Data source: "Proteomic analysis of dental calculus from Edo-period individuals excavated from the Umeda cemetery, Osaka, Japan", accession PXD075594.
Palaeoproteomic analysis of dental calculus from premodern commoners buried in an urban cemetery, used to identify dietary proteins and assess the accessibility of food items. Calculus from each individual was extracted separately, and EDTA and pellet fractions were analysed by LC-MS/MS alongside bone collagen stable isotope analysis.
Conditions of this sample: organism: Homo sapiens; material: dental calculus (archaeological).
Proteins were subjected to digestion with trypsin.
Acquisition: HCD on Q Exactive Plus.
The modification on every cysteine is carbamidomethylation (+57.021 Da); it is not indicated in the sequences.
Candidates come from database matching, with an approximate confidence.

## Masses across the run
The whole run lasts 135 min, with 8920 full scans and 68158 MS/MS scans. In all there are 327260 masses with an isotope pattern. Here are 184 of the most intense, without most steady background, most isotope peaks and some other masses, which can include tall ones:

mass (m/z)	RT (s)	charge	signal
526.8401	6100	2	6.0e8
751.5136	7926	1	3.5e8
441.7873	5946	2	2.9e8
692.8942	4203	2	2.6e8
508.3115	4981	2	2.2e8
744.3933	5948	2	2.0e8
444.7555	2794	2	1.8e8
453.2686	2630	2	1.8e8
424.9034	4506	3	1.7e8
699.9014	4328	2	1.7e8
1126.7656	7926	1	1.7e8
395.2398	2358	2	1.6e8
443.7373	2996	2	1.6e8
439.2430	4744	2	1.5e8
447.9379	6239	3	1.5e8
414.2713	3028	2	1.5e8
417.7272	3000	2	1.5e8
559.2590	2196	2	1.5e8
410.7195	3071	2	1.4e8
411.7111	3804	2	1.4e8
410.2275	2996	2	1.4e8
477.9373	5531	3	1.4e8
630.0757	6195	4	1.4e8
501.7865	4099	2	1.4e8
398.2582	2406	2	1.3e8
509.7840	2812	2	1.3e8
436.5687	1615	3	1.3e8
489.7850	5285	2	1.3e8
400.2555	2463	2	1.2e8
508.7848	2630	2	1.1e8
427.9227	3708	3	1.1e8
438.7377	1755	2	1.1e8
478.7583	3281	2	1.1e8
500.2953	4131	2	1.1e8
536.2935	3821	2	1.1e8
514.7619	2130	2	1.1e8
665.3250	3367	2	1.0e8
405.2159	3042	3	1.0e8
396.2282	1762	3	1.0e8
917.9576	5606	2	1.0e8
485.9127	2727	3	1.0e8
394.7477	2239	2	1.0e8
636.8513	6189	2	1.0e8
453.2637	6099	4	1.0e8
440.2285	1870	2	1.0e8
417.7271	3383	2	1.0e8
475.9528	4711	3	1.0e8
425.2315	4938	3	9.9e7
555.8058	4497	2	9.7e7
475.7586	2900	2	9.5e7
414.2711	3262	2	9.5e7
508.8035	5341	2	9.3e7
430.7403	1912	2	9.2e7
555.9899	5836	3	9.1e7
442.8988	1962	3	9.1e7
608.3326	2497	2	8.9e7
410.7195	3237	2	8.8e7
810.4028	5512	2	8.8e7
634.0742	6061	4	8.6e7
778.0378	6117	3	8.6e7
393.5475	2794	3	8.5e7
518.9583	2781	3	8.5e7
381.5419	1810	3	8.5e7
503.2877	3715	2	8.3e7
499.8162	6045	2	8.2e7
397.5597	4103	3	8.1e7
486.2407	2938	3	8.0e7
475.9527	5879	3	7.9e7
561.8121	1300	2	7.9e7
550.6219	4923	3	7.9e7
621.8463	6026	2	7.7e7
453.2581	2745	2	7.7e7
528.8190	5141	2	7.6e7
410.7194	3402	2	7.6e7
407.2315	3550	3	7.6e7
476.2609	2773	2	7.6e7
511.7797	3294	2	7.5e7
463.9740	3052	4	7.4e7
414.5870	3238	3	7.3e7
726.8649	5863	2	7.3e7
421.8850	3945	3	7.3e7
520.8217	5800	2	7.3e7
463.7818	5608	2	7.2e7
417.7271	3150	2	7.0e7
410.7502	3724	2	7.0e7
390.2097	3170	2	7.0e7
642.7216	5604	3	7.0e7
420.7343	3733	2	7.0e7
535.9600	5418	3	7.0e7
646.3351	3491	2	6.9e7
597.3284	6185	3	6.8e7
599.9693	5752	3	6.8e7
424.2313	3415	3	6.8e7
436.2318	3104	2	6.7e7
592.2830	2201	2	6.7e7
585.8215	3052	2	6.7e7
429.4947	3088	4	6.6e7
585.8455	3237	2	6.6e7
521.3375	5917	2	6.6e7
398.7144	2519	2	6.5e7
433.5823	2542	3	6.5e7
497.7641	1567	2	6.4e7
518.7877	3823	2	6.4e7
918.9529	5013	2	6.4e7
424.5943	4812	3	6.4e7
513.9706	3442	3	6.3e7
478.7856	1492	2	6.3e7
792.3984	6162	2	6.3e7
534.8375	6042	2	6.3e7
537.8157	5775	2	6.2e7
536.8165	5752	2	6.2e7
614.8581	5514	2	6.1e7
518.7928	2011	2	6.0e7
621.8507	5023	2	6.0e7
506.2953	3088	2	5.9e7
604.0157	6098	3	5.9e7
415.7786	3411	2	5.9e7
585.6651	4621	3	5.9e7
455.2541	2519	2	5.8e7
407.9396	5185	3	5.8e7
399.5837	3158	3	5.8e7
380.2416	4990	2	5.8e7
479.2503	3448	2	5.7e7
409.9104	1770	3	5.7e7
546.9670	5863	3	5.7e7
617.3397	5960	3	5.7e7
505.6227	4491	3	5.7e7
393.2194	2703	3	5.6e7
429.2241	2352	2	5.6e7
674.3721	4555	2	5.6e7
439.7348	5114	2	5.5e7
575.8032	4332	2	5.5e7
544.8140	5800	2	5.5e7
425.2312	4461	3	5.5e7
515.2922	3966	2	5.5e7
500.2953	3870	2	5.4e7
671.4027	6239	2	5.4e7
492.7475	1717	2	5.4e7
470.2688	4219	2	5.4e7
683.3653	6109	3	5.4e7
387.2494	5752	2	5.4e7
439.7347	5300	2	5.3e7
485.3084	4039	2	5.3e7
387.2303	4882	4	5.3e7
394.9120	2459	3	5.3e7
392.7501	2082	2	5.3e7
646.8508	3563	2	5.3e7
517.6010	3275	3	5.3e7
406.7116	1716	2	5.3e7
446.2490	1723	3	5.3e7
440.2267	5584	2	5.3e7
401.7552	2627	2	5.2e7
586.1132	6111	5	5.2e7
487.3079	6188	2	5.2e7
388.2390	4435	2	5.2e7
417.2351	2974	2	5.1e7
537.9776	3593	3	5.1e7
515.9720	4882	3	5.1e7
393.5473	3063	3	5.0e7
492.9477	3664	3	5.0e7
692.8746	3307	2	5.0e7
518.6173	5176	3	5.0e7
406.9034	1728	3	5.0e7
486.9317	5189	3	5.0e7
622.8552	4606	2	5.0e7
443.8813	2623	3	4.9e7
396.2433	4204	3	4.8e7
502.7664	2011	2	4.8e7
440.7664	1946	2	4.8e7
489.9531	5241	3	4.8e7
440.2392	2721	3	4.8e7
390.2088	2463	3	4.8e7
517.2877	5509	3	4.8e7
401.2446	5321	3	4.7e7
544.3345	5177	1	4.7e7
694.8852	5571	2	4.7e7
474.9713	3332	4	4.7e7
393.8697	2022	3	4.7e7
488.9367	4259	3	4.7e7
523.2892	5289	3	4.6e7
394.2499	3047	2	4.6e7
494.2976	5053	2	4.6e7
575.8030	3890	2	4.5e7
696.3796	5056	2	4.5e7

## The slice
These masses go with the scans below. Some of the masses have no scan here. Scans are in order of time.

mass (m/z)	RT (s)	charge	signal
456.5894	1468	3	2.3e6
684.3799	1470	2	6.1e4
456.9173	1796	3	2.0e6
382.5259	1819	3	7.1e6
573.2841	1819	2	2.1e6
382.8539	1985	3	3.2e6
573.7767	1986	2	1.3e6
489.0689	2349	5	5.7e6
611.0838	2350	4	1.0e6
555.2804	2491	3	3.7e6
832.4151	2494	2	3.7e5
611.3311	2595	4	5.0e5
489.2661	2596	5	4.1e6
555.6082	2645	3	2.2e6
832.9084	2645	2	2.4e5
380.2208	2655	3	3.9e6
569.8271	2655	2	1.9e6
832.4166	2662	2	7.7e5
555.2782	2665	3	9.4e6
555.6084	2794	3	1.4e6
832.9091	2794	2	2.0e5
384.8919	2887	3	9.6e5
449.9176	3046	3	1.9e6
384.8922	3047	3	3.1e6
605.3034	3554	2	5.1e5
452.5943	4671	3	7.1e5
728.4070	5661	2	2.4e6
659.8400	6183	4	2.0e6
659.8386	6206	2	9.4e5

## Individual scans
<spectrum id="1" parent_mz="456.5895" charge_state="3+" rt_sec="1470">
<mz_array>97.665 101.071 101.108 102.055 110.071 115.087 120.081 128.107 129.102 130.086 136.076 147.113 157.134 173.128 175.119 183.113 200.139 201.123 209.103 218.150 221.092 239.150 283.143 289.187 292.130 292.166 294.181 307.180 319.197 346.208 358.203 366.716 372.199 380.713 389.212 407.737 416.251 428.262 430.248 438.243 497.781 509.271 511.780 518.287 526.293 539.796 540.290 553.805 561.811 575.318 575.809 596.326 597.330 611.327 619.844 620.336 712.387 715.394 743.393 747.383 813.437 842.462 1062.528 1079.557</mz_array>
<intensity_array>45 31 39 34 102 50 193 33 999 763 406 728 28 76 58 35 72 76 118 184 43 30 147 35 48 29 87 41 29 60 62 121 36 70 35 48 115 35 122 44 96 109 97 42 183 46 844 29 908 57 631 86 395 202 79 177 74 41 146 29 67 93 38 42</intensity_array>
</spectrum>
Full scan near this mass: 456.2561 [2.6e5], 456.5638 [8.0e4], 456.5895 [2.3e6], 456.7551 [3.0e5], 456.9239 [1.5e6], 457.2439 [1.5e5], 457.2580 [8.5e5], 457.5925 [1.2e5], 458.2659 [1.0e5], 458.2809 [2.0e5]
Annotated peaks:
147.113 → y1 +K
218.150 → y2 +A
289.187 → y3 +A
346.208 → y4 +G
509.271 → y5 +Y
307.180 → b5++
380.713 → b6++ +F
430.248 → b7++ +V
511.780 → b8++ +Y
540.290 → b9++ +G
575.809 → b10++ +A
611.327 → b11++ +A
129.102 → y1-H2O
130.086 → y1-NH3
200.139 → y2-H2O
201.123 → y2-NH3
239.150 → b2-NH3
120.081 → b2-NH3++
596.326 → b5-NH3
743.393 → b6-NH3
372.199 → b6-NH3++
842.462 → b7-NH3
221.092 → internal YG
292.130 → internal YGA
101.108 → imm K
136.076 → imm Y
Top candidate: VRRSNFVYGAAK
Certainty: 99%

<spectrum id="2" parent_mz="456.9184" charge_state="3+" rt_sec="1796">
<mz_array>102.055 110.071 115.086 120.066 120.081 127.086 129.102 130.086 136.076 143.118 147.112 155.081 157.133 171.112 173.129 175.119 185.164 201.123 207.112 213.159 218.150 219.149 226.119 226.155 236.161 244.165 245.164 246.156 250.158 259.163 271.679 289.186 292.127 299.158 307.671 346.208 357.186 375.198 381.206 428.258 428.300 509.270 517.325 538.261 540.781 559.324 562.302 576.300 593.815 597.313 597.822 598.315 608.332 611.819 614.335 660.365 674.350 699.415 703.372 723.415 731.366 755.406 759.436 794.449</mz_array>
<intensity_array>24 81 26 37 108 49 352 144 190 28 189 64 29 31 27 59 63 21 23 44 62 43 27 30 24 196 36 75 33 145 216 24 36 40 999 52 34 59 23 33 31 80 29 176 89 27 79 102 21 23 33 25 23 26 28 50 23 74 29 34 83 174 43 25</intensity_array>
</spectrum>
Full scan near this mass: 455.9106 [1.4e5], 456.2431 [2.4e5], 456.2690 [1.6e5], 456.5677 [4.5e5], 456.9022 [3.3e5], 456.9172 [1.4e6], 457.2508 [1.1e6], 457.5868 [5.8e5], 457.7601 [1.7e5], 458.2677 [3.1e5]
Relative to scan 1, the neutral mass is about 0.99 Da heavier. The peaks in common include scan 1's y1, y2, y3, y4 and y5. Shifted by that mass, divided by the ion's charge: that scan's b5++ to 307.671, b6++ to 381.206, b9++ to 540.781, b10++ to 576.300, b11++ to 611.819.
Annotated peaks:
147.112 → y1 +K
218.150 → y2 +A
289.186 → y3 +A
346.208 → y4 +G
509.270 → y5 +Y
755.406 → y7 +FV
250.158 → b4++
614.335 → b5 +N[Deamidated]
307.671 → b5++
381.206 → b6++ +F
540.781 → b9++ +VYG
576.300 → b10++ +A
611.819 → b11++ +A
129.102 → y1-H2O
130.086 → y1-NH3
201.123 → y2-NH3
120.081 → b2-NH3++
597.313 → b5-NH3
299.158 → b5-NH3++
292.127 → internal YGA
136.076 → imm Y
Top candidate: VRRSN[Deamidated]FVYGAAK
Certainty: 99%

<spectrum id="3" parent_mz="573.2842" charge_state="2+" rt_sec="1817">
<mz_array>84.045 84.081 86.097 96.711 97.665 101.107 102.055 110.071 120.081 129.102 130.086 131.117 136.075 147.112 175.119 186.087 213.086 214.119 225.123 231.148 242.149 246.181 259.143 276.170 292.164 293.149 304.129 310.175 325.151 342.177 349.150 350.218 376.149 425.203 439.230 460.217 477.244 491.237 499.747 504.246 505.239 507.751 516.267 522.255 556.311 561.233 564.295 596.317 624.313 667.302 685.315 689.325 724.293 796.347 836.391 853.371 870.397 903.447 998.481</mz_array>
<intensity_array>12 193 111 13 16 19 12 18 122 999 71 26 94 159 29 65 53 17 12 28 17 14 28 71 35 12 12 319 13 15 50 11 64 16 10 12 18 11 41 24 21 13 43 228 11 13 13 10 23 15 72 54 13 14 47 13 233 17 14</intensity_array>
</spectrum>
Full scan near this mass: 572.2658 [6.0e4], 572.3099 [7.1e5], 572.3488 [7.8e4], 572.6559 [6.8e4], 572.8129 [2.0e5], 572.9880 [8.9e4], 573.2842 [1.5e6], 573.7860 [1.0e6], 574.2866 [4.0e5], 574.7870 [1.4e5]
Annotated peaks:
147.112 → y1 +K
310.175 → y2 +Y
425.203 → y3 +D
522.255 → y4 +P
685.315 → y5 +Y
870.397 → y7 +GQ
499.747 → y8++ +K
276.170 → b2 +FK
624.313 → b5 +GQY
836.391 → b7 +PD
129.102 → y1-H2O
130.086 → y1-NH3
292.164 → y2-H2O
293.149 → y2-NH3
504.246 → y4-H2O
667.302 → y5-H2O
796.347 → y6-NH3
853.371 → y7-NH3
491.237 → y8-NH3++
259.143 → b2-NH3
596.317 → a5
186.087 → internal GQ
213.086 → internal PD
349.150 → internal GQY
376.149 → internal YPD
477.244 → internal KGQY
84.045 → imm Q-NH3
84.081 → imm K-NH3
101.107 → imm K
120.081 → imm F
136.075 → imm Y
Top candidate: FKGQYPDYK
Certainty: 99%

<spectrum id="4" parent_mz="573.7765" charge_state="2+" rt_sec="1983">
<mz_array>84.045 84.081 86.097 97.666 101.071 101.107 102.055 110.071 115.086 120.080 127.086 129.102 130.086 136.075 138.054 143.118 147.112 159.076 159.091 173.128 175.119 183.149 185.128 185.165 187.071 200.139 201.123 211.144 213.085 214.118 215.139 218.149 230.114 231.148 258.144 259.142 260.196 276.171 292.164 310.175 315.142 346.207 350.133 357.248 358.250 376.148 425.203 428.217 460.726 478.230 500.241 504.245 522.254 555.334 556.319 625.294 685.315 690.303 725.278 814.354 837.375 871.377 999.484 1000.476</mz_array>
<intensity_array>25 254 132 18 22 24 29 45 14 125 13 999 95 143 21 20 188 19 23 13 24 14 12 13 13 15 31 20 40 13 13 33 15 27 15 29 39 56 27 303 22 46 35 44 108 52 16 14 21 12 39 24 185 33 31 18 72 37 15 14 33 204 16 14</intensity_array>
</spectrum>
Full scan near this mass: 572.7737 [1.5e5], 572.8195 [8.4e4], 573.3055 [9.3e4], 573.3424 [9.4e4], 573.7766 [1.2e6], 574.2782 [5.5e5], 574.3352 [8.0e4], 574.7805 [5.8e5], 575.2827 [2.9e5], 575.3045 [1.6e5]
Relative to scan 3, the neutral mass is about 0.98 Da heavier. The peaks in common include that scan's b2, y1, y2, y3, y4 and y5. Shifted by that mass, divided by the ion's charge: that scan's b5 to 625.294, b7 to 837.375, y7 to 871.377, y8++ to 500.241.
Annotated peaks:
147.112 → y1 +K
310.175 → y2 +Y
425.203 → y3 +D
522.254 → y4 +P
685.315 → y5 +Y
814.354 → y6 +Q[Deamidated]
871.377 → y7 +G
999.484 → y8 +K
500.241 → y8++
276.171 → b2 +FK
625.294 → b5 +GQ[Deamidated]Y
837.375 → b7 +PD
129.102 → y1-H2O
130.086 → y1-NH3
292.164 → y2-H2O
504.245 → y4-H2O
259.142 → b2-NH3
350.133 → internal GQ[Deamidated]Y
376.148 → internal YPD
478.230 → internal KGQ[Deamidated]Y
84.081 → imm K-NH3
101.107 → imm K
120.080 → imm F
136.075 → imm Y
Top candidate: FKGQ[Deamidated]YPDYK
Certainty: 99%

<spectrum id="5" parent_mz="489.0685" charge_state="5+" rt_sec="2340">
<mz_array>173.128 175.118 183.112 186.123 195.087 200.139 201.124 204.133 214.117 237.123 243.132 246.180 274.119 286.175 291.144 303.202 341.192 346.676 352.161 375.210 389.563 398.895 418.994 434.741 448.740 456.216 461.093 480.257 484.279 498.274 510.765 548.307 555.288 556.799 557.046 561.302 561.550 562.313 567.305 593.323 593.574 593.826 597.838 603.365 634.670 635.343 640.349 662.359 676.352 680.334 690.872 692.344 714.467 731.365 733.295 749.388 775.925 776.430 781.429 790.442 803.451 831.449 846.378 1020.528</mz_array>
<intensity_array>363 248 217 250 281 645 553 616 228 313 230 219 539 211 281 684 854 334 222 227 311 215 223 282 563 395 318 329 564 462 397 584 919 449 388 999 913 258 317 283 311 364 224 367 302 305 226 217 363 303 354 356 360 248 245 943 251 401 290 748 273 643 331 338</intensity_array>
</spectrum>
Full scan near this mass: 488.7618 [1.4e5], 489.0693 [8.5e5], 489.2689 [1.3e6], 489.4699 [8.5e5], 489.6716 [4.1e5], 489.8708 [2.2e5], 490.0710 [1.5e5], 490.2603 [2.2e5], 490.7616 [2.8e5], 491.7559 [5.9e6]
Annotated peaks:
204.133 → y2 +GK
341.192 → y3 +H
456.216 → y4 +D
555.288 → y5 +V
692.344 → y6 +H
346.676 → y6++
1020.528 → y10
510.765 → y10++
567.305 → y11++ +I
200.139 → b2 +AK
548.307 → b9++
597.838 → b10++ +V
398.895 → b10+++
790.442 → b14++
186.123 → y2-H2O
731.365 → y7-H2O
183.112 → b2-NH3
781.429 → b14-H2O++
352.161 → internal HVD
Top candidate: AKFERTKPHVNIGTIGHVDHGK
Certainty: 99%

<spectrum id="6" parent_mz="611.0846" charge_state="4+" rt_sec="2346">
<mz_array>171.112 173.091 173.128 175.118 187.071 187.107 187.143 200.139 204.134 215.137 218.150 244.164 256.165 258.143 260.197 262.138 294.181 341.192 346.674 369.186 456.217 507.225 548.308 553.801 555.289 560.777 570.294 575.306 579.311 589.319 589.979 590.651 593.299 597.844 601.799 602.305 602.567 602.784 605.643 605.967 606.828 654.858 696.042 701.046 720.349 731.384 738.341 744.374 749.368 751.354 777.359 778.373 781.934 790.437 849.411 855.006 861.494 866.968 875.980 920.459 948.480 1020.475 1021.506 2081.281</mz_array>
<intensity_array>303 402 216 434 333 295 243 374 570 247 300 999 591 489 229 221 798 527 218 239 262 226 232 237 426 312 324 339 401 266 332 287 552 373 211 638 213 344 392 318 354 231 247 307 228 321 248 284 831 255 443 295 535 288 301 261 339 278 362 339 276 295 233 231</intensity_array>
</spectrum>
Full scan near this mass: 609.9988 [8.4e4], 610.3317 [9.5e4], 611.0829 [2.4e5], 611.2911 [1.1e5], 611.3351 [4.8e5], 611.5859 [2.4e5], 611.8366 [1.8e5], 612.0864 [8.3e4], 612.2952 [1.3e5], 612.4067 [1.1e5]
Same neutral mass as scan 5, at another charge and at about the same time. Shared peaks include that scan's b9++, b10++, b14++, y2, y3, y4, y5 and y6++.
Annotated peaks:
204.134 → y2 +GK
341.192 → y3 +H
456.217 → y4 +D
555.289 → y5 +V
346.674 → y6++ +H
749.368 → y7 +G
200.139 → b2 +AK
861.494 → b7
548.308 → b9++ +PH
597.844 → b10++ +V
654.858 → b11++ +N
790.437 → b14++ +IGT
701.046 → b19+++
187.107 → y2-NH3
589.319 → b10-NH3++
781.934 → b14-NH3++
866.968 → b16-NH3++
606.828 → precursor-NH3++++
Top candidate: AKFERTKPHVNIGTIGHVDHGK
Certainty: 99%

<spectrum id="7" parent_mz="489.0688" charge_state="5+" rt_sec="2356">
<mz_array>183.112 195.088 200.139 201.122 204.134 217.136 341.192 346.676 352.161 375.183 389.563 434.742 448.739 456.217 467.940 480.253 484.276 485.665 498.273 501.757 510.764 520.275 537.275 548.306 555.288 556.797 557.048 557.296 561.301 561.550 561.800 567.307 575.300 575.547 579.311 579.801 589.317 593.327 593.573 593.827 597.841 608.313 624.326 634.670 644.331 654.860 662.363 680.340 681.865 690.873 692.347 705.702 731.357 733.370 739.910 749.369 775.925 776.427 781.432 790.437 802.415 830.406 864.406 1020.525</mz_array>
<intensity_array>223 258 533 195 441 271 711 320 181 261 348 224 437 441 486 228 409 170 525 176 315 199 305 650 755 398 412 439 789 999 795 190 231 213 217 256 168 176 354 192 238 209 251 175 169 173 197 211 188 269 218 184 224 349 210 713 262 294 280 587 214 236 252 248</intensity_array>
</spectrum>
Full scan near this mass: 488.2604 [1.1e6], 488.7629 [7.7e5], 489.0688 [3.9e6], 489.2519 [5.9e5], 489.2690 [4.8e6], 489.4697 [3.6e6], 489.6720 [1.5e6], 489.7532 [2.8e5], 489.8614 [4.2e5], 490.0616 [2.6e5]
Same precursor as scan 5 and at about the same time. The peaks in common include scan 5's y3, y4, y5, y6, y6++, y10, y10++ and y11++.
Annotated peaks:
204.134 → y2 +GK
341.192 → y3 +H
456.217 → y4 +D
555.288 → y5 +V
692.347 → y6 +H
346.676 → y6++
749.369 → y7 +G
375.183 → y7++
1020.525 → y10 +GTI
510.764 → y10++
567.307 → y11++ +I
624.326 → y12++ +N
200.139 → b2 +AK
548.306 → b9++
597.841 → b10++ +V
654.860 → b11++ +N
739.910 → b13++ +IG
790.437 → b14++ +T
537.275 → y5-H2O
731.357 → y7-H2O
501.757 → y10-H2O++
183.112 → b2-NH3
781.432 → b14-H2O++
485.665 → precursor-NH3^5
195.088 → internal GH
352.161 → internal HVD
Top candidate: AKFERTKPHVNIGTIGHVDHGK
Certainty: 99%

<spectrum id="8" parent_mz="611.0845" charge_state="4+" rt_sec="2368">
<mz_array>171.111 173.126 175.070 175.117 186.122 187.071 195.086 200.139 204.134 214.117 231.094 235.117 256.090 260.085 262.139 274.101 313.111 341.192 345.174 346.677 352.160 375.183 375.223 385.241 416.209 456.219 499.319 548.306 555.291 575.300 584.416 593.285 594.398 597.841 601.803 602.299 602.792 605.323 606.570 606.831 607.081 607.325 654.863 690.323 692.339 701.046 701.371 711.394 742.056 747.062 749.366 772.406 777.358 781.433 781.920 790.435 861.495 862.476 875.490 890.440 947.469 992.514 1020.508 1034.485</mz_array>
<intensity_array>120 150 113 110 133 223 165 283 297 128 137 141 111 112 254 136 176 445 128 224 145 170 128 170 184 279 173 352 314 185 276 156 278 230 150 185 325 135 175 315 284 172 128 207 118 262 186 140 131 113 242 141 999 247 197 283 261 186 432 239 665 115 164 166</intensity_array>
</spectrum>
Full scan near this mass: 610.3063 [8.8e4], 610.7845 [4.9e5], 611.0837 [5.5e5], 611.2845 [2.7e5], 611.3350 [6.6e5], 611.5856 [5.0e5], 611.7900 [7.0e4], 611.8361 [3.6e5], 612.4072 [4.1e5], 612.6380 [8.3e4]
The same precursor as scan 6 and at about the same time. Shared peaks include scan 6's b14++, b19+++, y2, y3, y4, y5, y6++ and y7.
Annotated peaks:
204.134 → y2 +GK
341.192 → y3 +H
456.219 → y4 +D
555.291 → y5 +V
692.339 → y6 +H
346.677 → y6++
749.366 → y7 +G
375.183 → y7++
1020.508 → y10 +GTI
200.139 → b2 +AK
861.495 → b7
548.306 → b9++ +PH
597.841 → b10++ +V
654.863 → b11++ +N
711.394 → b12++ +I
790.435 → b14++ +GT
875.490 → b16++ +IG
701.046 → b19+++ +HVD
186.122 → y2-H2O
781.433 → b14-H2O++
781.920 → b14-NH3++
606.831 → precursor-NH3++++
352.160 → internal HVD
385.241 → internal IGTI
607.081 → precursor-NH3++++ isotope
Top candidate: AKFERTKPHVNIGTIGHVDHGK
Certainty: 99%

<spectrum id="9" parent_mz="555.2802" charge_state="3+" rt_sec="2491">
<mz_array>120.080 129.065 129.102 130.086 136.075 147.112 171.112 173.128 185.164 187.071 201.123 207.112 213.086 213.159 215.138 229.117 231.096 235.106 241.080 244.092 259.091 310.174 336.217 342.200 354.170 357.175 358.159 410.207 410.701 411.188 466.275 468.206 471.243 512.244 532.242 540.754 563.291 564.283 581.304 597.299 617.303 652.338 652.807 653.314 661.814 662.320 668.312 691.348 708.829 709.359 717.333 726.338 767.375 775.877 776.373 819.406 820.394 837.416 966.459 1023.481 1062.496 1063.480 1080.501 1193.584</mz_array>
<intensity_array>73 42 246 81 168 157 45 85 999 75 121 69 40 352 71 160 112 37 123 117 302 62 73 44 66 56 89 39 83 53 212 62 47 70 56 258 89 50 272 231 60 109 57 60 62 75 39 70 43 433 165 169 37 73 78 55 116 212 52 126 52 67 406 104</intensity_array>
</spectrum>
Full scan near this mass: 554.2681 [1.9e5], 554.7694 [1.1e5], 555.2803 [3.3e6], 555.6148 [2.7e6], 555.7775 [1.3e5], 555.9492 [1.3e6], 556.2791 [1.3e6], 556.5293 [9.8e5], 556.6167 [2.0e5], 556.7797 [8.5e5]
Annotated peaks:
147.112 → y1 +K
310.174 → y2 +Y
466.275 → y3 +R
581.304 → y4 +D
652.338 → y5 +A
709.359 → y6 +G
837.416 → y7 +Q
966.459 → y8 +E
1023.481 → y9 +G
512.244 → y9++
1080.501 → y10 +G
540.754 → y10++
1193.584 → y11 +L
597.299 → y11++
661.814 → y12++ +E
726.338 → y13++ +E
775.877 → y14++ +V
213.159 → b2 +IV
342.200 → b3 +E
471.243 → b4 +E
129.102 → y1-H2O
130.086 → y1-NH3
563.291 → y4-H2O
691.348 → y6-H2O
819.406 → y7-H2O
820.394 → y7-NH3
410.207 → y7-H2O++
410.701 → y7-NH3++
1062.496 → y10-H2O
1063.480 → y10-NH3
532.242 → y10-NH3++
652.807 → y12-H2O++
717.333 → y13-H2O++
185.164 → a2
129.065 → internal GA
171.112 → internal LG
187.071 → internal GE
201.123 → internal VE-CO
229.117 → internal VE
231.096 → internal EE-CO
241.080 → internal EE-H2O
244.092 → internal GGE
259.091 → internal EE
357.175 → internal ELGG
358.159 → internal VEE
136.075 → imm Y
653.314 → y12-H2O++ isotope
662.320 → y12++ isotope
776.373 → y14++ isotope
Top candidate: IVEELGGEQGADRYK
Certainty: 99%

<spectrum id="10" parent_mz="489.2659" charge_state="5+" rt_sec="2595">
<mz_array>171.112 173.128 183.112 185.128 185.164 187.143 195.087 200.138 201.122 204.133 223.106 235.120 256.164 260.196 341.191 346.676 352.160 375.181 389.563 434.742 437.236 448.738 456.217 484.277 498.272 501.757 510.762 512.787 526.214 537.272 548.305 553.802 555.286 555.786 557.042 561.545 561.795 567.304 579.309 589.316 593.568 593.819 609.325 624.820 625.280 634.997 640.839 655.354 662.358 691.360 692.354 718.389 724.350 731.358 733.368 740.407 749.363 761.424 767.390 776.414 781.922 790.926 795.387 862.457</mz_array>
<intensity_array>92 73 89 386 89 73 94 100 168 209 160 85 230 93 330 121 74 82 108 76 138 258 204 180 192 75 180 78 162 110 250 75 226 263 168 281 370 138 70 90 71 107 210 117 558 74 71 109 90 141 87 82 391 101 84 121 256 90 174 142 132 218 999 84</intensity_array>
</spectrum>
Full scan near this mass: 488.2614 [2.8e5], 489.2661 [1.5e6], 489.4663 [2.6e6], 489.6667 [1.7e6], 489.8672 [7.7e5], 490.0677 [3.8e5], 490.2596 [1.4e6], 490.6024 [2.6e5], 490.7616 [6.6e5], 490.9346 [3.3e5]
Relative to scan 6, this peptide measures about 0.98 Da heavier. The peaks in common include that scan's b2, b9++, y2, y3, y4, y5, y6++ and y7. Shifted by that mass, divided by the ion's charge: that scan's b11++ to 655.354, b14++ to 790.926.
Annotated peaks:
204.133 → y2 +GK
341.191 → y3 +H
456.217 → y4 +D
555.286 → y5 +V
346.676 → y6++ +H
749.363 → y7 +G
375.181 → y7++
862.457 → y8 +I
510.762 → y10++ +GT
567.304 → y11++ +I
624.820 → y12++ +N[Deamidated]
200.138 → b2 +AK
548.305 → b9++
655.354 → b11++ +VN[Deamidated]
437.236 → b11+++
740.407 → b13++ +IG
790.926 → b14++ +T
537.272 → y5-H2O
731.358 → y7-H2O
501.757 → y10-H2O++
183.112 → b2-NH3
781.922 → b14-H2O++
352.160 → internal HVN[Deamidated]
Top candidate: AKFERTKPHVN[Deamidated]IGTIGHVDHGK
Certainty: 99%

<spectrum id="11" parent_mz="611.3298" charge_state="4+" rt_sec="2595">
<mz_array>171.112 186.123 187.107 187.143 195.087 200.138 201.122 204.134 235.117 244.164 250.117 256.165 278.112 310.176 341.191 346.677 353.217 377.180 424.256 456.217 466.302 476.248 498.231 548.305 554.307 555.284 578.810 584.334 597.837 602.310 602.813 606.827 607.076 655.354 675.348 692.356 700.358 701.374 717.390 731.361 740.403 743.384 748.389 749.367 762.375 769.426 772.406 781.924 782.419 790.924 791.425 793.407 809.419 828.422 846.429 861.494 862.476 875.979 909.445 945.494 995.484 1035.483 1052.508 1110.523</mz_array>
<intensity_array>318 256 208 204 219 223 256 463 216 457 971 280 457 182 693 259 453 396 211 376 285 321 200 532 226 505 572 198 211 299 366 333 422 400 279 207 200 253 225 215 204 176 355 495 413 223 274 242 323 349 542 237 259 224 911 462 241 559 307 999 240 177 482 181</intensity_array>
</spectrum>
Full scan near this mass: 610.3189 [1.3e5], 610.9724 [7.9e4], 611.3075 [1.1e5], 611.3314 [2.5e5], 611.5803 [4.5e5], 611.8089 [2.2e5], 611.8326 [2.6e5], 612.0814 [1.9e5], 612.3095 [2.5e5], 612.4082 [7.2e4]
Same neutral mass as scan 10, at another charge and at about the same time. Shared peaks include scan 10's b13++, b14++, y2, y3, y4, y5, y6++ and y7.
Annotated peaks:
204.134 → y2 +GK
341.191 → y3 +H
456.217 → y4 +D
555.284 → y5 +V
346.677 → y6++ +H
749.367 → y7 +G
748.389 → y20+++
200.138 → b2 +AK
476.248 → b4 +FE
861.494 → b7 +RTK
548.305 → b9++ +PH
597.837 → b10++ +V
655.354 → b11++ +N[Deamidated]
740.403 → b13++ +IG
790.924 → b14++ +T
875.979 → b16++ +IG
701.374 → b19+++ +HVD
186.123 → y2-H2O
187.107 → y2-NH3
731.361 → y7-H2O
945.494 → y9-H2O
781.924 → b14-H2O++
782.419 → b14-NH3++
606.827 → precursor-H2O++++
607.076 → precursor-NH3++++
171.112 → internal IG
195.087 → internal GH
235.117 → internal PH
791.425 → b14++ isotope
Top candidate: AKFERTKPHVN[Deamidated]IGTIGHVDHGK
Certainty: 99%

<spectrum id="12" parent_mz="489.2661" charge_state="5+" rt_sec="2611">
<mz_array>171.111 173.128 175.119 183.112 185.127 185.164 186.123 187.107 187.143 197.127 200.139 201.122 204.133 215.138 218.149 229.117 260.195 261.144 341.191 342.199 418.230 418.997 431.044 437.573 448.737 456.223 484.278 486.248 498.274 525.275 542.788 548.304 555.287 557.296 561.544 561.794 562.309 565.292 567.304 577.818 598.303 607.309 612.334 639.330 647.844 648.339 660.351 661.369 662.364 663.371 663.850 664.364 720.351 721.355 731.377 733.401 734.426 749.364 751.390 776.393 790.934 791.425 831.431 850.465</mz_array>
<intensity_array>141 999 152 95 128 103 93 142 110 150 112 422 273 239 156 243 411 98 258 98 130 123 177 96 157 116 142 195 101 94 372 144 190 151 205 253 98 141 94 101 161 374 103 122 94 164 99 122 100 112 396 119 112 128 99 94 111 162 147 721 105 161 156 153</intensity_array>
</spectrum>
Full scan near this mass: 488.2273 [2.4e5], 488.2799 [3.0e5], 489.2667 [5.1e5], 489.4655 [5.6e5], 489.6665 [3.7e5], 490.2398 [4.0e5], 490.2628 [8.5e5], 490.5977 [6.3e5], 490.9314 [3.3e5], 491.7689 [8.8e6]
Same precursor as scan 10 and at about the same time. Recurring here: scan 10's b9++, b14++, y2, y3, y4, y5, y7 and y11++.
Annotated peaks:
204.133 → y2 +GK
341.191 → y3 +H
456.223 → y4 +D
555.287 → y5 +V
749.364 → y7 +GH
567.304 → y11++
200.139 → b2 +AK
733.401 → b6
548.304 → b9++ +KPH
790.934 → b14++
186.123 → y2-H2O
187.107 → y2-NH3
183.112 → b2-NH3
Top candidate: AKFERTKPHVN[Deamidated]IGTIGHVDHGK
Certainty: 95%

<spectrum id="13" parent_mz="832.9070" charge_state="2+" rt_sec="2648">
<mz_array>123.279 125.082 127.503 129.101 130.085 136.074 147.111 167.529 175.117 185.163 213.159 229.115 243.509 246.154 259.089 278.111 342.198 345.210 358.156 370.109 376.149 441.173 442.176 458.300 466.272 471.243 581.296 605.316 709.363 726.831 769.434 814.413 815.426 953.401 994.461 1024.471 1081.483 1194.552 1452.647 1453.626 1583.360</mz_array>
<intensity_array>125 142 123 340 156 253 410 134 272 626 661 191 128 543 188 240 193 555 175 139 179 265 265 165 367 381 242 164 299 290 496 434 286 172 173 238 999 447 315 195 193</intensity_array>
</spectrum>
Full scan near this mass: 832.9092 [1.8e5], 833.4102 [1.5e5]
Against scan 9, this peptide measures about 0.98 Da heavier. Shared peaks include scan 9's b2, b3, b4, y1, y3, y4 and y6. Moved by the same mass, divided by the ion's charge: that scan's y9 to 1024.471, y10 to 1081.483, y11 to 1194.552, y13++ to 726.831.
Annotated peaks:
147.111 → y1 +K
466.272 → y3 +RY
581.296 → y4 +D
709.363 → y6 +GA
1024.471 → y9 +GEQ[Deamidated]
1081.483 → y10 +G
1194.552 → y11 +L
1452.647 → y13 +EE
726.831 → y13++
213.159 → b2 +IV
342.198 → b3 +E
471.243 → b4 +E
129.101 → y1-H2O
130.085 → y1-NH3
185.163 → a2
229.115 → internal VE
259.089 → internal EE
358.156 → internal VEE
136.074 → imm Y
Top candidate: IVEELGGEQ[Deamidated]GADRYK
Certainty: 95%

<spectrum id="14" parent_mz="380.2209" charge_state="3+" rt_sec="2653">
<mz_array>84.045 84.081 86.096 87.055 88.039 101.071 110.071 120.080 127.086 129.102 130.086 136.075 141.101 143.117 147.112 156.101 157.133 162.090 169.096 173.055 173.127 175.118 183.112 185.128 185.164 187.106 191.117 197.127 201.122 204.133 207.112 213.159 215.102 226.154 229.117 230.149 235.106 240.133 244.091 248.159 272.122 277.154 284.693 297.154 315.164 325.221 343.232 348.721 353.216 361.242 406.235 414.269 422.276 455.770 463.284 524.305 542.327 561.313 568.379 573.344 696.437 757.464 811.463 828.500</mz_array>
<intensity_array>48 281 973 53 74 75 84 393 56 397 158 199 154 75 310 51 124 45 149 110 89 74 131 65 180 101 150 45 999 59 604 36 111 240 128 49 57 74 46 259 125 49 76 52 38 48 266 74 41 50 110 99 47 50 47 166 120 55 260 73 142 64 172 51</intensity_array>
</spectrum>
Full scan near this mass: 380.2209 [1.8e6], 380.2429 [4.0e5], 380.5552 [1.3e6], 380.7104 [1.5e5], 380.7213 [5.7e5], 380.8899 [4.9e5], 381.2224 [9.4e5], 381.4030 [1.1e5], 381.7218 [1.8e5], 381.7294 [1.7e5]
Annotated peaks:
147.112 → y1 +K
343.232 → y3 +PV
568.379 → y5 +PK
284.693 → y5++
696.437 → y7 +GA
348.721 → y7++
811.463 → y8 +D
406.235 → y8++
455.770 → y9++ +V
229.117 → b2 +DL
129.102 → y1-H2O
130.086 → y1-NH3
325.221 → y3-H2O
88.039 → a1
201.122 → a2
244.091 → internal DGA
272.122 → internal VDG
422.276 → internal PKPV
84.081 → imm K-NH3
86.096 → imm L/I
Top candidate: DLVDGAPKPVK
Certainty: 99%

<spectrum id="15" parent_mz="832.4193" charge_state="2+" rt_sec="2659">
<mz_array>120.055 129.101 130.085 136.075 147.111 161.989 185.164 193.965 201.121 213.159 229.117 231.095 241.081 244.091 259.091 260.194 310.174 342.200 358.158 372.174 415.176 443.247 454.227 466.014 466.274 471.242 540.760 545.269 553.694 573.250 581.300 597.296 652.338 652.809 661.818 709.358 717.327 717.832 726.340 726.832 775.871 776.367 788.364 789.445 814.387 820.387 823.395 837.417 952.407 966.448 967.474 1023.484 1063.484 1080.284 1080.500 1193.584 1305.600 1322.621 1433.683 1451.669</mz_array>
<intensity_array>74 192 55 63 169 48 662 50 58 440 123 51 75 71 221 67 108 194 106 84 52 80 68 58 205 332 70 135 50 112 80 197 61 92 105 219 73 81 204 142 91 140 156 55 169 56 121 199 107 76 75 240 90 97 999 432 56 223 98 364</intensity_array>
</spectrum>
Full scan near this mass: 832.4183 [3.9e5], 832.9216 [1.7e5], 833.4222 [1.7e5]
Same neutral mass as scan 9, in a different charge state, but 3 min later. Shared peaks include that scan's y7, y9, y10, y11, y11++, y12++, y13++ and y14++.
Annotated peaks:
147.111 → y1 +K
310.174 → y2 +Y
466.274 → y3 +R
581.300 → y4 +D
652.338 → y5 +A
709.358 → y6 +G
837.417 → y7 +Q
1023.484 → y9 +GE
1080.500 → y10 +G
1193.584 → y11 +L
597.296 → y11++
1322.621 → y12 +E
661.818 → y12++
1451.669 → y13 +E
726.340 → y13++
775.871 → y14++ +V
213.159 → b2 +IV
342.200 → b3 +E
471.242 → b4 +E
129.101 → y1-H2O
130.085 → y1-NH3
820.387 → y7-NH3
1305.600 → y12-NH3
652.809 → y12-H2O++
717.327 → y13-H2O++
185.164 → a2
443.247 → a4
201.121 → internal VE-CO
229.117 → internal VE
231.095 → internal EE-CO
241.081 → internal EE-H2O
244.091 → internal GGE
259.091 → internal EE
358.158 → internal VEE
372.174 → internal EEL
136.075 → imm Y
717.832 → y13-H2O++ isotope
776.367 → y14++ isotope
Top candidate: IVEELGGEQGADRYK
Certainty: 99%

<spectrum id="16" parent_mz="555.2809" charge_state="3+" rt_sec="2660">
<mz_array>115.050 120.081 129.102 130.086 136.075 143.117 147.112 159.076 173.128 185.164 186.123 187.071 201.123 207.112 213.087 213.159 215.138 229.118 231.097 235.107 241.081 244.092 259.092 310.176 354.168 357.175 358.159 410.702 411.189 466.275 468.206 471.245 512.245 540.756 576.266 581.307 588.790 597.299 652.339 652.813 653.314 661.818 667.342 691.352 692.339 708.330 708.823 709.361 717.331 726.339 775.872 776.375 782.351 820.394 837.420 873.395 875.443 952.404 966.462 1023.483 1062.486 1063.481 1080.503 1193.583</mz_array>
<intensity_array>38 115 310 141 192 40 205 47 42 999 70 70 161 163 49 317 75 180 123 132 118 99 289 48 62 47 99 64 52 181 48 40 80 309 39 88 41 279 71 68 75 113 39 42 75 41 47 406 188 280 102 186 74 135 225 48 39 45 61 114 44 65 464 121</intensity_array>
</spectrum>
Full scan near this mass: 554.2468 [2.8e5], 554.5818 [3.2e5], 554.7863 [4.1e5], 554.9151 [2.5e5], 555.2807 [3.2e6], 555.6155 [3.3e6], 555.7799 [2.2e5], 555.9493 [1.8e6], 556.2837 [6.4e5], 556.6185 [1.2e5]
Same precursor as scan 9, but 3 min later. The peaks in common include that scan's y9++, y10, y10++, y11, y11++, y12++, y13++ and y14++.
Annotated peaks:
147.112 → y1 +K
310.176 → y2 +Y
466.275 → y3 +R
581.307 → y4 +D
652.339 → y5 +A
709.361 → y6 +G
837.420 → y7 +Q
966.462 → y8 +E
1023.483 → y9 +G
512.245 → y9++
1080.503 → y10 +G
540.756 → y10++
1193.583 → y11 +L
597.299 → y11++
661.818 → y12++ +E
726.339 → y13++ +E
775.872 → y14++ +V
213.159 → b2 +IV
471.245 → b4 +EE
129.102 → y1-H2O
130.086 → y1-NH3
691.352 → y6-H2O
692.339 → y6-NH3
820.394 → y7-NH3
410.702 → y7-NH3++
1062.486 → y10-H2O
1063.481 → y10-NH3
588.790 → y11-NH3++
652.813 → y12-H2O++
717.331 → y13-H2O++
185.164 → a2
115.050 → internal GG
159.076 → internal GE-CO
187.071 → internal GE
201.123 → internal VE-CO
229.118 → internal VE
231.097 → internal EE-CO
241.081 → internal EE-H2O
244.092 → internal GGE
259.092 → internal EE
357.175 → internal ELGG
358.159 → internal VEE
136.075 → imm Y
653.314 → y12-H2O++ isotope
776.375 → y14++ isotope
Top candidate: IVEELGGEQGADRYK
Certainty: 99%

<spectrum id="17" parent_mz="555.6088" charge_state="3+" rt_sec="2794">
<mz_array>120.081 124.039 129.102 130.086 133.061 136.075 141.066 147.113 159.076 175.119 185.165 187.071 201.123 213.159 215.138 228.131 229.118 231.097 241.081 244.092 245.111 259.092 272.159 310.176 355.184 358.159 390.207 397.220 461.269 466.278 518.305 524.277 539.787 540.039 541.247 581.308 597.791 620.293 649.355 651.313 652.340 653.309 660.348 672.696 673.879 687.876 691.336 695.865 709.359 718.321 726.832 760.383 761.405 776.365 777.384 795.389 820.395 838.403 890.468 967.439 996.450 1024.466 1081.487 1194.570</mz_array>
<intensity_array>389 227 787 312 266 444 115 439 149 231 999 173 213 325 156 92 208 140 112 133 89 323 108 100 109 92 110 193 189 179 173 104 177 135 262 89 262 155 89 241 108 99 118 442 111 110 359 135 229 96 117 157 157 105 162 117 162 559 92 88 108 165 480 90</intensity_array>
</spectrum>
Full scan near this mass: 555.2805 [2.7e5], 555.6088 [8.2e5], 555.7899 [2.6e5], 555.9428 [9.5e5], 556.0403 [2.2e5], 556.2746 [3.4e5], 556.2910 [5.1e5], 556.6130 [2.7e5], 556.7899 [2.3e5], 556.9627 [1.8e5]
The same neutral mass as scan 13, in a different charge state, but 2 min later. The peaks in common include scan 13's y1, y3, y4, y6, y9, y10, y11 and y13++.
Annotated peaks:
147.113 → y1 +K
310.176 → y2 +Y
466.278 → y3 +R
581.308 → y4 +D
652.340 → y5 +A
709.359 → y6 +G
355.184 → y6++
838.403 → y7 +Q[Deamidated]
967.439 → y8 +E
1024.466 → y9 +G
1081.487 → y10 +G
541.247 → y10++
1194.570 → y11 +L
597.791 → y11++
726.832 → y13++ +EE
776.365 → y14++ +V
213.159 → b2 +IV
129.102 → y1-H2O
130.086 → y1-NH3
820.395 → y7-H2O
653.309 → y12-H2O++
718.321 → y13-NH3++
996.450 → b10-NH3
185.165 → a2
159.076 → internal GE-CO
187.071 → internal GE
201.123 → internal VE-CO
228.131 → internal LGG
229.118 → internal VE
231.097 → internal EE-CO
241.081 → internal EE-H2O
244.092 → internal GGE
259.092 → internal EE
358.159 → internal VEE
136.075 → imm Y
Top candidate: IVEELGGEQ[Deamidated]GADRYK
Certainty: 99%

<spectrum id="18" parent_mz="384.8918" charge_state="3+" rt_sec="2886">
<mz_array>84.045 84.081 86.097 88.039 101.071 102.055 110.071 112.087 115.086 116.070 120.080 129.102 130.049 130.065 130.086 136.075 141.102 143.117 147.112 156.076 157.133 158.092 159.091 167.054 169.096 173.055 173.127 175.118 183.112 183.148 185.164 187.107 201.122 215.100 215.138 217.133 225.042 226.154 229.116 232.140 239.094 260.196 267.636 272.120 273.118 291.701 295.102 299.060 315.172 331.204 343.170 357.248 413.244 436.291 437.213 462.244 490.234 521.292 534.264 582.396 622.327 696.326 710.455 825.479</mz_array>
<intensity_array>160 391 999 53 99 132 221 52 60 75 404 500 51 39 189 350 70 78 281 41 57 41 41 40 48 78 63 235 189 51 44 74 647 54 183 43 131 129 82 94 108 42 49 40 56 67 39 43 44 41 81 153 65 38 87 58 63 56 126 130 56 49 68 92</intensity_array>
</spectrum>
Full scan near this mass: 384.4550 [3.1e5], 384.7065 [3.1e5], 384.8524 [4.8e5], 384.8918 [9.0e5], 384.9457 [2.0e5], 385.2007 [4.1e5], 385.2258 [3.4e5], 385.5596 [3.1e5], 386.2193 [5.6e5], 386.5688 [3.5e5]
Annotated peaks: -
Top candidate: none found

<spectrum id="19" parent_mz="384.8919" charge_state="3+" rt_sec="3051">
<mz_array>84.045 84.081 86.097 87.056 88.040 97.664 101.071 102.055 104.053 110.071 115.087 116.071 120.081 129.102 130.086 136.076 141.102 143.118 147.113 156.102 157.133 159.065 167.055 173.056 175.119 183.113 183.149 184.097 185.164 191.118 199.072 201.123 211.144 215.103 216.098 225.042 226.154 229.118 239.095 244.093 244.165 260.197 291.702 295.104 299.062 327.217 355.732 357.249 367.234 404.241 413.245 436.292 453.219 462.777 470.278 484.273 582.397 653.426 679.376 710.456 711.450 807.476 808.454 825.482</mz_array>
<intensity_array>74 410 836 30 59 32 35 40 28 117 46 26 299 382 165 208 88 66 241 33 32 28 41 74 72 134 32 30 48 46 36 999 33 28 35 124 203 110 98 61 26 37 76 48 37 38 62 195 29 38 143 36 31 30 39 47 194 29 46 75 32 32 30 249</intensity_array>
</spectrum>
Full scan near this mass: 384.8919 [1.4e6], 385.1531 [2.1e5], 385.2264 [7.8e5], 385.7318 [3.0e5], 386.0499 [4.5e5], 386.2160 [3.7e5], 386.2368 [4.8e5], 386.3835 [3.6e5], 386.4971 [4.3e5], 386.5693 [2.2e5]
Annotated peaks: -
Top candidate: unassigned

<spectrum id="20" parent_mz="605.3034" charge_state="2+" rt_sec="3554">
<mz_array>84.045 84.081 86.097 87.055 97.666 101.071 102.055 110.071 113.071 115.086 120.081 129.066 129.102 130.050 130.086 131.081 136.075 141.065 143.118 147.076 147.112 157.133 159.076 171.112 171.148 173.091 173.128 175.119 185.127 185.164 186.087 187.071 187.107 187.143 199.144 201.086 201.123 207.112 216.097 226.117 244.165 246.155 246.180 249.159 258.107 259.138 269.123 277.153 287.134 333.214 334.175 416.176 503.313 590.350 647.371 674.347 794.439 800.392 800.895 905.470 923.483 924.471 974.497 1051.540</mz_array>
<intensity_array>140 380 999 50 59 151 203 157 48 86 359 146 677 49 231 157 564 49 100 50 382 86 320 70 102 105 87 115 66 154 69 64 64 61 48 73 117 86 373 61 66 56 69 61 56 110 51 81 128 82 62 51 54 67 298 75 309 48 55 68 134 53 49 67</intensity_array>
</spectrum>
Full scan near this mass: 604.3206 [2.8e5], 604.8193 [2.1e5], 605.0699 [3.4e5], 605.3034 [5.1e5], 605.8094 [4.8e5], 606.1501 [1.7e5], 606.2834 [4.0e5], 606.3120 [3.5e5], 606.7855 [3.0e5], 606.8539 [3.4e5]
Annotated peaks:
147.112 → y1 +K
246.180 → y2 +V
333.214 → y3 +S
503.313 → y5 +GL
590.350 → y6 +S
647.371 → y7 +G
794.439 → y8 +F
923.483 → y9 +E
1051.540 → y11 +GA
159.076 → b2 +TG
216.097 → b3 +G
287.134 → b4 +A
416.176 → b5 +E
129.102 → y1-H2O
130.086 → y1-NH3
905.470 → y9-H2O
141.065 → b2-H2O
269.123 → b4-H2O
131.081 → a2
259.138 → a4
101.071 → internal GA-CO
129.066 → internal GA
143.118 → internal GL-CO
171.112 → internal GL
173.091 → internal AE-CO
173.128 → internal LS-CO
186.087 → internal GGA
187.107 → internal SV
201.086 → internal AE
201.123 → internal LS
258.107 → internal GAE
84.045 → imm E-H2O
84.081 → imm K-NH3
86.097 → imm L/I
102.055 → imm E
120.081 → imm F
Top candidate: TGGAEFGSGLSVK
Certainty: 90%

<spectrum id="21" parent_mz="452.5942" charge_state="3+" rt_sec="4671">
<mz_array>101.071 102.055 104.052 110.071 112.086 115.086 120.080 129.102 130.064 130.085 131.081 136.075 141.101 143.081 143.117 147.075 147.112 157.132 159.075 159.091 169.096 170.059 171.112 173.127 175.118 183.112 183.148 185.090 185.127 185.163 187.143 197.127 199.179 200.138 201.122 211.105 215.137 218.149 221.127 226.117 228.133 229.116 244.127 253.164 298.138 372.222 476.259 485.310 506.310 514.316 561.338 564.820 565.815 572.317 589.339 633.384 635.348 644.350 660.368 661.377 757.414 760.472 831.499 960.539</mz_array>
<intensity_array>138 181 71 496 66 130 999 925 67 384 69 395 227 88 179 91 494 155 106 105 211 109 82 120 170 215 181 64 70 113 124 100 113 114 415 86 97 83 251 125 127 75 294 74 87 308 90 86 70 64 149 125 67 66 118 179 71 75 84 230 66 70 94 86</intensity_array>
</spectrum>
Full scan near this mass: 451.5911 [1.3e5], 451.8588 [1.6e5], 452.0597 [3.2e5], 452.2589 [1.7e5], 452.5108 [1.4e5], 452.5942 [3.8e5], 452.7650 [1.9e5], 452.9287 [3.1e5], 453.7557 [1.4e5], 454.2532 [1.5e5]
Annotated peaks:
147.112 → y1 +K
372.222 → y3 +PQ
485.310 → y4 +L
760.472 → y6 +FK
831.499 → y7 +A
960.539 → y8 +E
564.820 → y10++ +PA
228.133 → b2 +IN
129.102 → y1-H2O
130.085 → y1-NH3
211.105 → b2-NH3
200.138 → a2
298.138 → internal PAE
101.071 → imm Q
102.055 → imm E
120.080 → imm F
Top candidate: INPAEAFKLPQK
Certainty: 95%

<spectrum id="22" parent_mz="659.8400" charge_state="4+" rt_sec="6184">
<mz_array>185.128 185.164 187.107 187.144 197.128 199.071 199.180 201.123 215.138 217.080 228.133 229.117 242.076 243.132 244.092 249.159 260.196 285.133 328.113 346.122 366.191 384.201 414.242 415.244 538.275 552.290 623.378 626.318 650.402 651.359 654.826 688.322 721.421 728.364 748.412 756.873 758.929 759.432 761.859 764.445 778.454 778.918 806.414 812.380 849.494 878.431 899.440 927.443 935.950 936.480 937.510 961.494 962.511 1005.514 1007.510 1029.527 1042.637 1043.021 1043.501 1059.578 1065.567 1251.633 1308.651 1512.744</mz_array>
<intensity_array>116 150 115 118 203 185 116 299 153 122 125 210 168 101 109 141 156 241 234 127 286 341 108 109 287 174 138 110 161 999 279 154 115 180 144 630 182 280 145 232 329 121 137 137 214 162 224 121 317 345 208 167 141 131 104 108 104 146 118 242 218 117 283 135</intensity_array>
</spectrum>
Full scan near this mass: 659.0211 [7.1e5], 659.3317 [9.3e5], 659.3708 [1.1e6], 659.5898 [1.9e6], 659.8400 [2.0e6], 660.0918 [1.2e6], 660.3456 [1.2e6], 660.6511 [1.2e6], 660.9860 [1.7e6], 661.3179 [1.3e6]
Annotated peaks:
650.402 → y5
778.454 → y7 +GA
849.494 → y8 +A
1065.567 → y10 +ES
1251.633 → y12 +GE
626.318 → y12++
1308.651 → y13 +G
654.826 → y13++
728.364 → y14++ +F
1512.744 → y15 +G
756.873 → y15++
806.414 → y16++ +V
878.431 → y18++ +GS
935.950 → y19++ +D
285.133 → b2 +HF
384.201 → b3 +V
538.275 → b5 +PG
651.359 → b6 +L
764.445 → b7 +I
936.480 → b9 +DG
927.443 → y19-NH3++
366.191 → b3-H2O
1005.514 → b10-H2O
187.107 → internal SV
197.128 → internal VP
199.071 → internal ES-H2O
201.123 → internal ID-CO
217.080 → internal ES
229.117 → internal ID
244.092 → internal GGE
328.113 → internal EES-H2O
346.122 → internal EES
Top candidate: HFVPGLIDGSVGFGGEESAGASFLRK at M+2
Certainty: 99%

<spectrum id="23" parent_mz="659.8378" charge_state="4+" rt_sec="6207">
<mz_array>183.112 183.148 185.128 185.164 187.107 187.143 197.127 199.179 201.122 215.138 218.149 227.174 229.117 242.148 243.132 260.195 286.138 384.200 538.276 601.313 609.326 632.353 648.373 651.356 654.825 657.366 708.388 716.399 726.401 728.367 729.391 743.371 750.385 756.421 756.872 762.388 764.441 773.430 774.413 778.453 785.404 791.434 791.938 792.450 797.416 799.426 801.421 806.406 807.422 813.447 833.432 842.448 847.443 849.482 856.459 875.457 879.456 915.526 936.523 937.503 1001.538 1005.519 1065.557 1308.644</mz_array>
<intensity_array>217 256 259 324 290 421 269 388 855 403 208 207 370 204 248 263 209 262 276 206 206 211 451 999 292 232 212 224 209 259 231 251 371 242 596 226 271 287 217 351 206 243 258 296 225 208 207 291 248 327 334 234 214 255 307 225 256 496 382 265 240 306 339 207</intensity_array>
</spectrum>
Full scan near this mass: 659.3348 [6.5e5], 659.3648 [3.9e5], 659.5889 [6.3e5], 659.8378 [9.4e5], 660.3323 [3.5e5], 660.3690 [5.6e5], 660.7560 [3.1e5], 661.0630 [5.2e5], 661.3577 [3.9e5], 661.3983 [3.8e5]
Annotated peaks:
778.453 → y7
849.482 → y8 +A
936.523 → y9 +S
1065.557 → y10 +E
1308.644 → y13 +GGE
654.825 → y13++
728.367 → y14++ +F
756.872 → y15++ +G
806.406 → y16++ +V
384.200 → b3 +HFV
538.276 → b5 +PG
651.356 → b6 +L
764.441 → b7 +I
879.456 → b8 +D
1005.519 → b10-H2O
286.138 → internal IDG
Top candidate: HFVPGLIDGSVGFGGEESAGASFLRK at M+2
Certainty: 99%

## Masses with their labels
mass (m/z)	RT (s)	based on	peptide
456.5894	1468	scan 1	VRRSNFVYGAAK
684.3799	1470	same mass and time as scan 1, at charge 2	VRRSNFVYGAAK
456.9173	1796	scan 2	VRRSN[Deamidated]FVYGAAK
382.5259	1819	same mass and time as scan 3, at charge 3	FKGQYPDYK
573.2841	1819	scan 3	FKGQYPDYK
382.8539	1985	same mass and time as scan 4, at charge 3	FKGQ[Deamidated]YPDYK
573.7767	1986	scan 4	FKGQ[Deamidated]YPDYK
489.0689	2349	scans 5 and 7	AKFERTKPHVNIGTIGHVDHGK
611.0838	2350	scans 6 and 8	AKFERTKPHVNIGTIGHVDHGK
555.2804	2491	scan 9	IVEELGGEQGADRYK
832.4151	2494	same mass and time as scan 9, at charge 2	IVEELGGEQGADRYK
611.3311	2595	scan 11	AKFERTKPHVN[Deamidated]IGTIGHVDHGK
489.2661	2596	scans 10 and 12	AKFERTKPHVN[Deamidated]IGTIGHVDHGK
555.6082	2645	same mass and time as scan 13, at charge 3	IVEELGGEQ[Deamidated]GADRYK
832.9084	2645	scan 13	IVEELGGEQ[Deamidated]GADRYK
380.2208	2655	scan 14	DLVDGAPKPVK
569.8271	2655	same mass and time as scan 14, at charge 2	DLVDGAPKPVK
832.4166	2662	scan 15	IVEELGGEQGADRYK
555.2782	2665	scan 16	IVEELGGEQGADRYK
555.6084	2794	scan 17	IVEELGGEQ[Deamidated]GADRYK
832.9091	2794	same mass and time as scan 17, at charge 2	IVEELGGEQ[Deamidated]GADRYK
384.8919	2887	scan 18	unknown
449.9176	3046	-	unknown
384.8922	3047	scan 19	unknown
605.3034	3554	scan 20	TGGAEFGSGLSVK
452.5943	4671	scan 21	INPAEAFKLPQK
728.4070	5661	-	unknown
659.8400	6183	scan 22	HFVPGLIDGSVGFGGEESAGASFLRK at M+2
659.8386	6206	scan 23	HFVPGLIDGSVGFGGEESAGASFLRK at M+2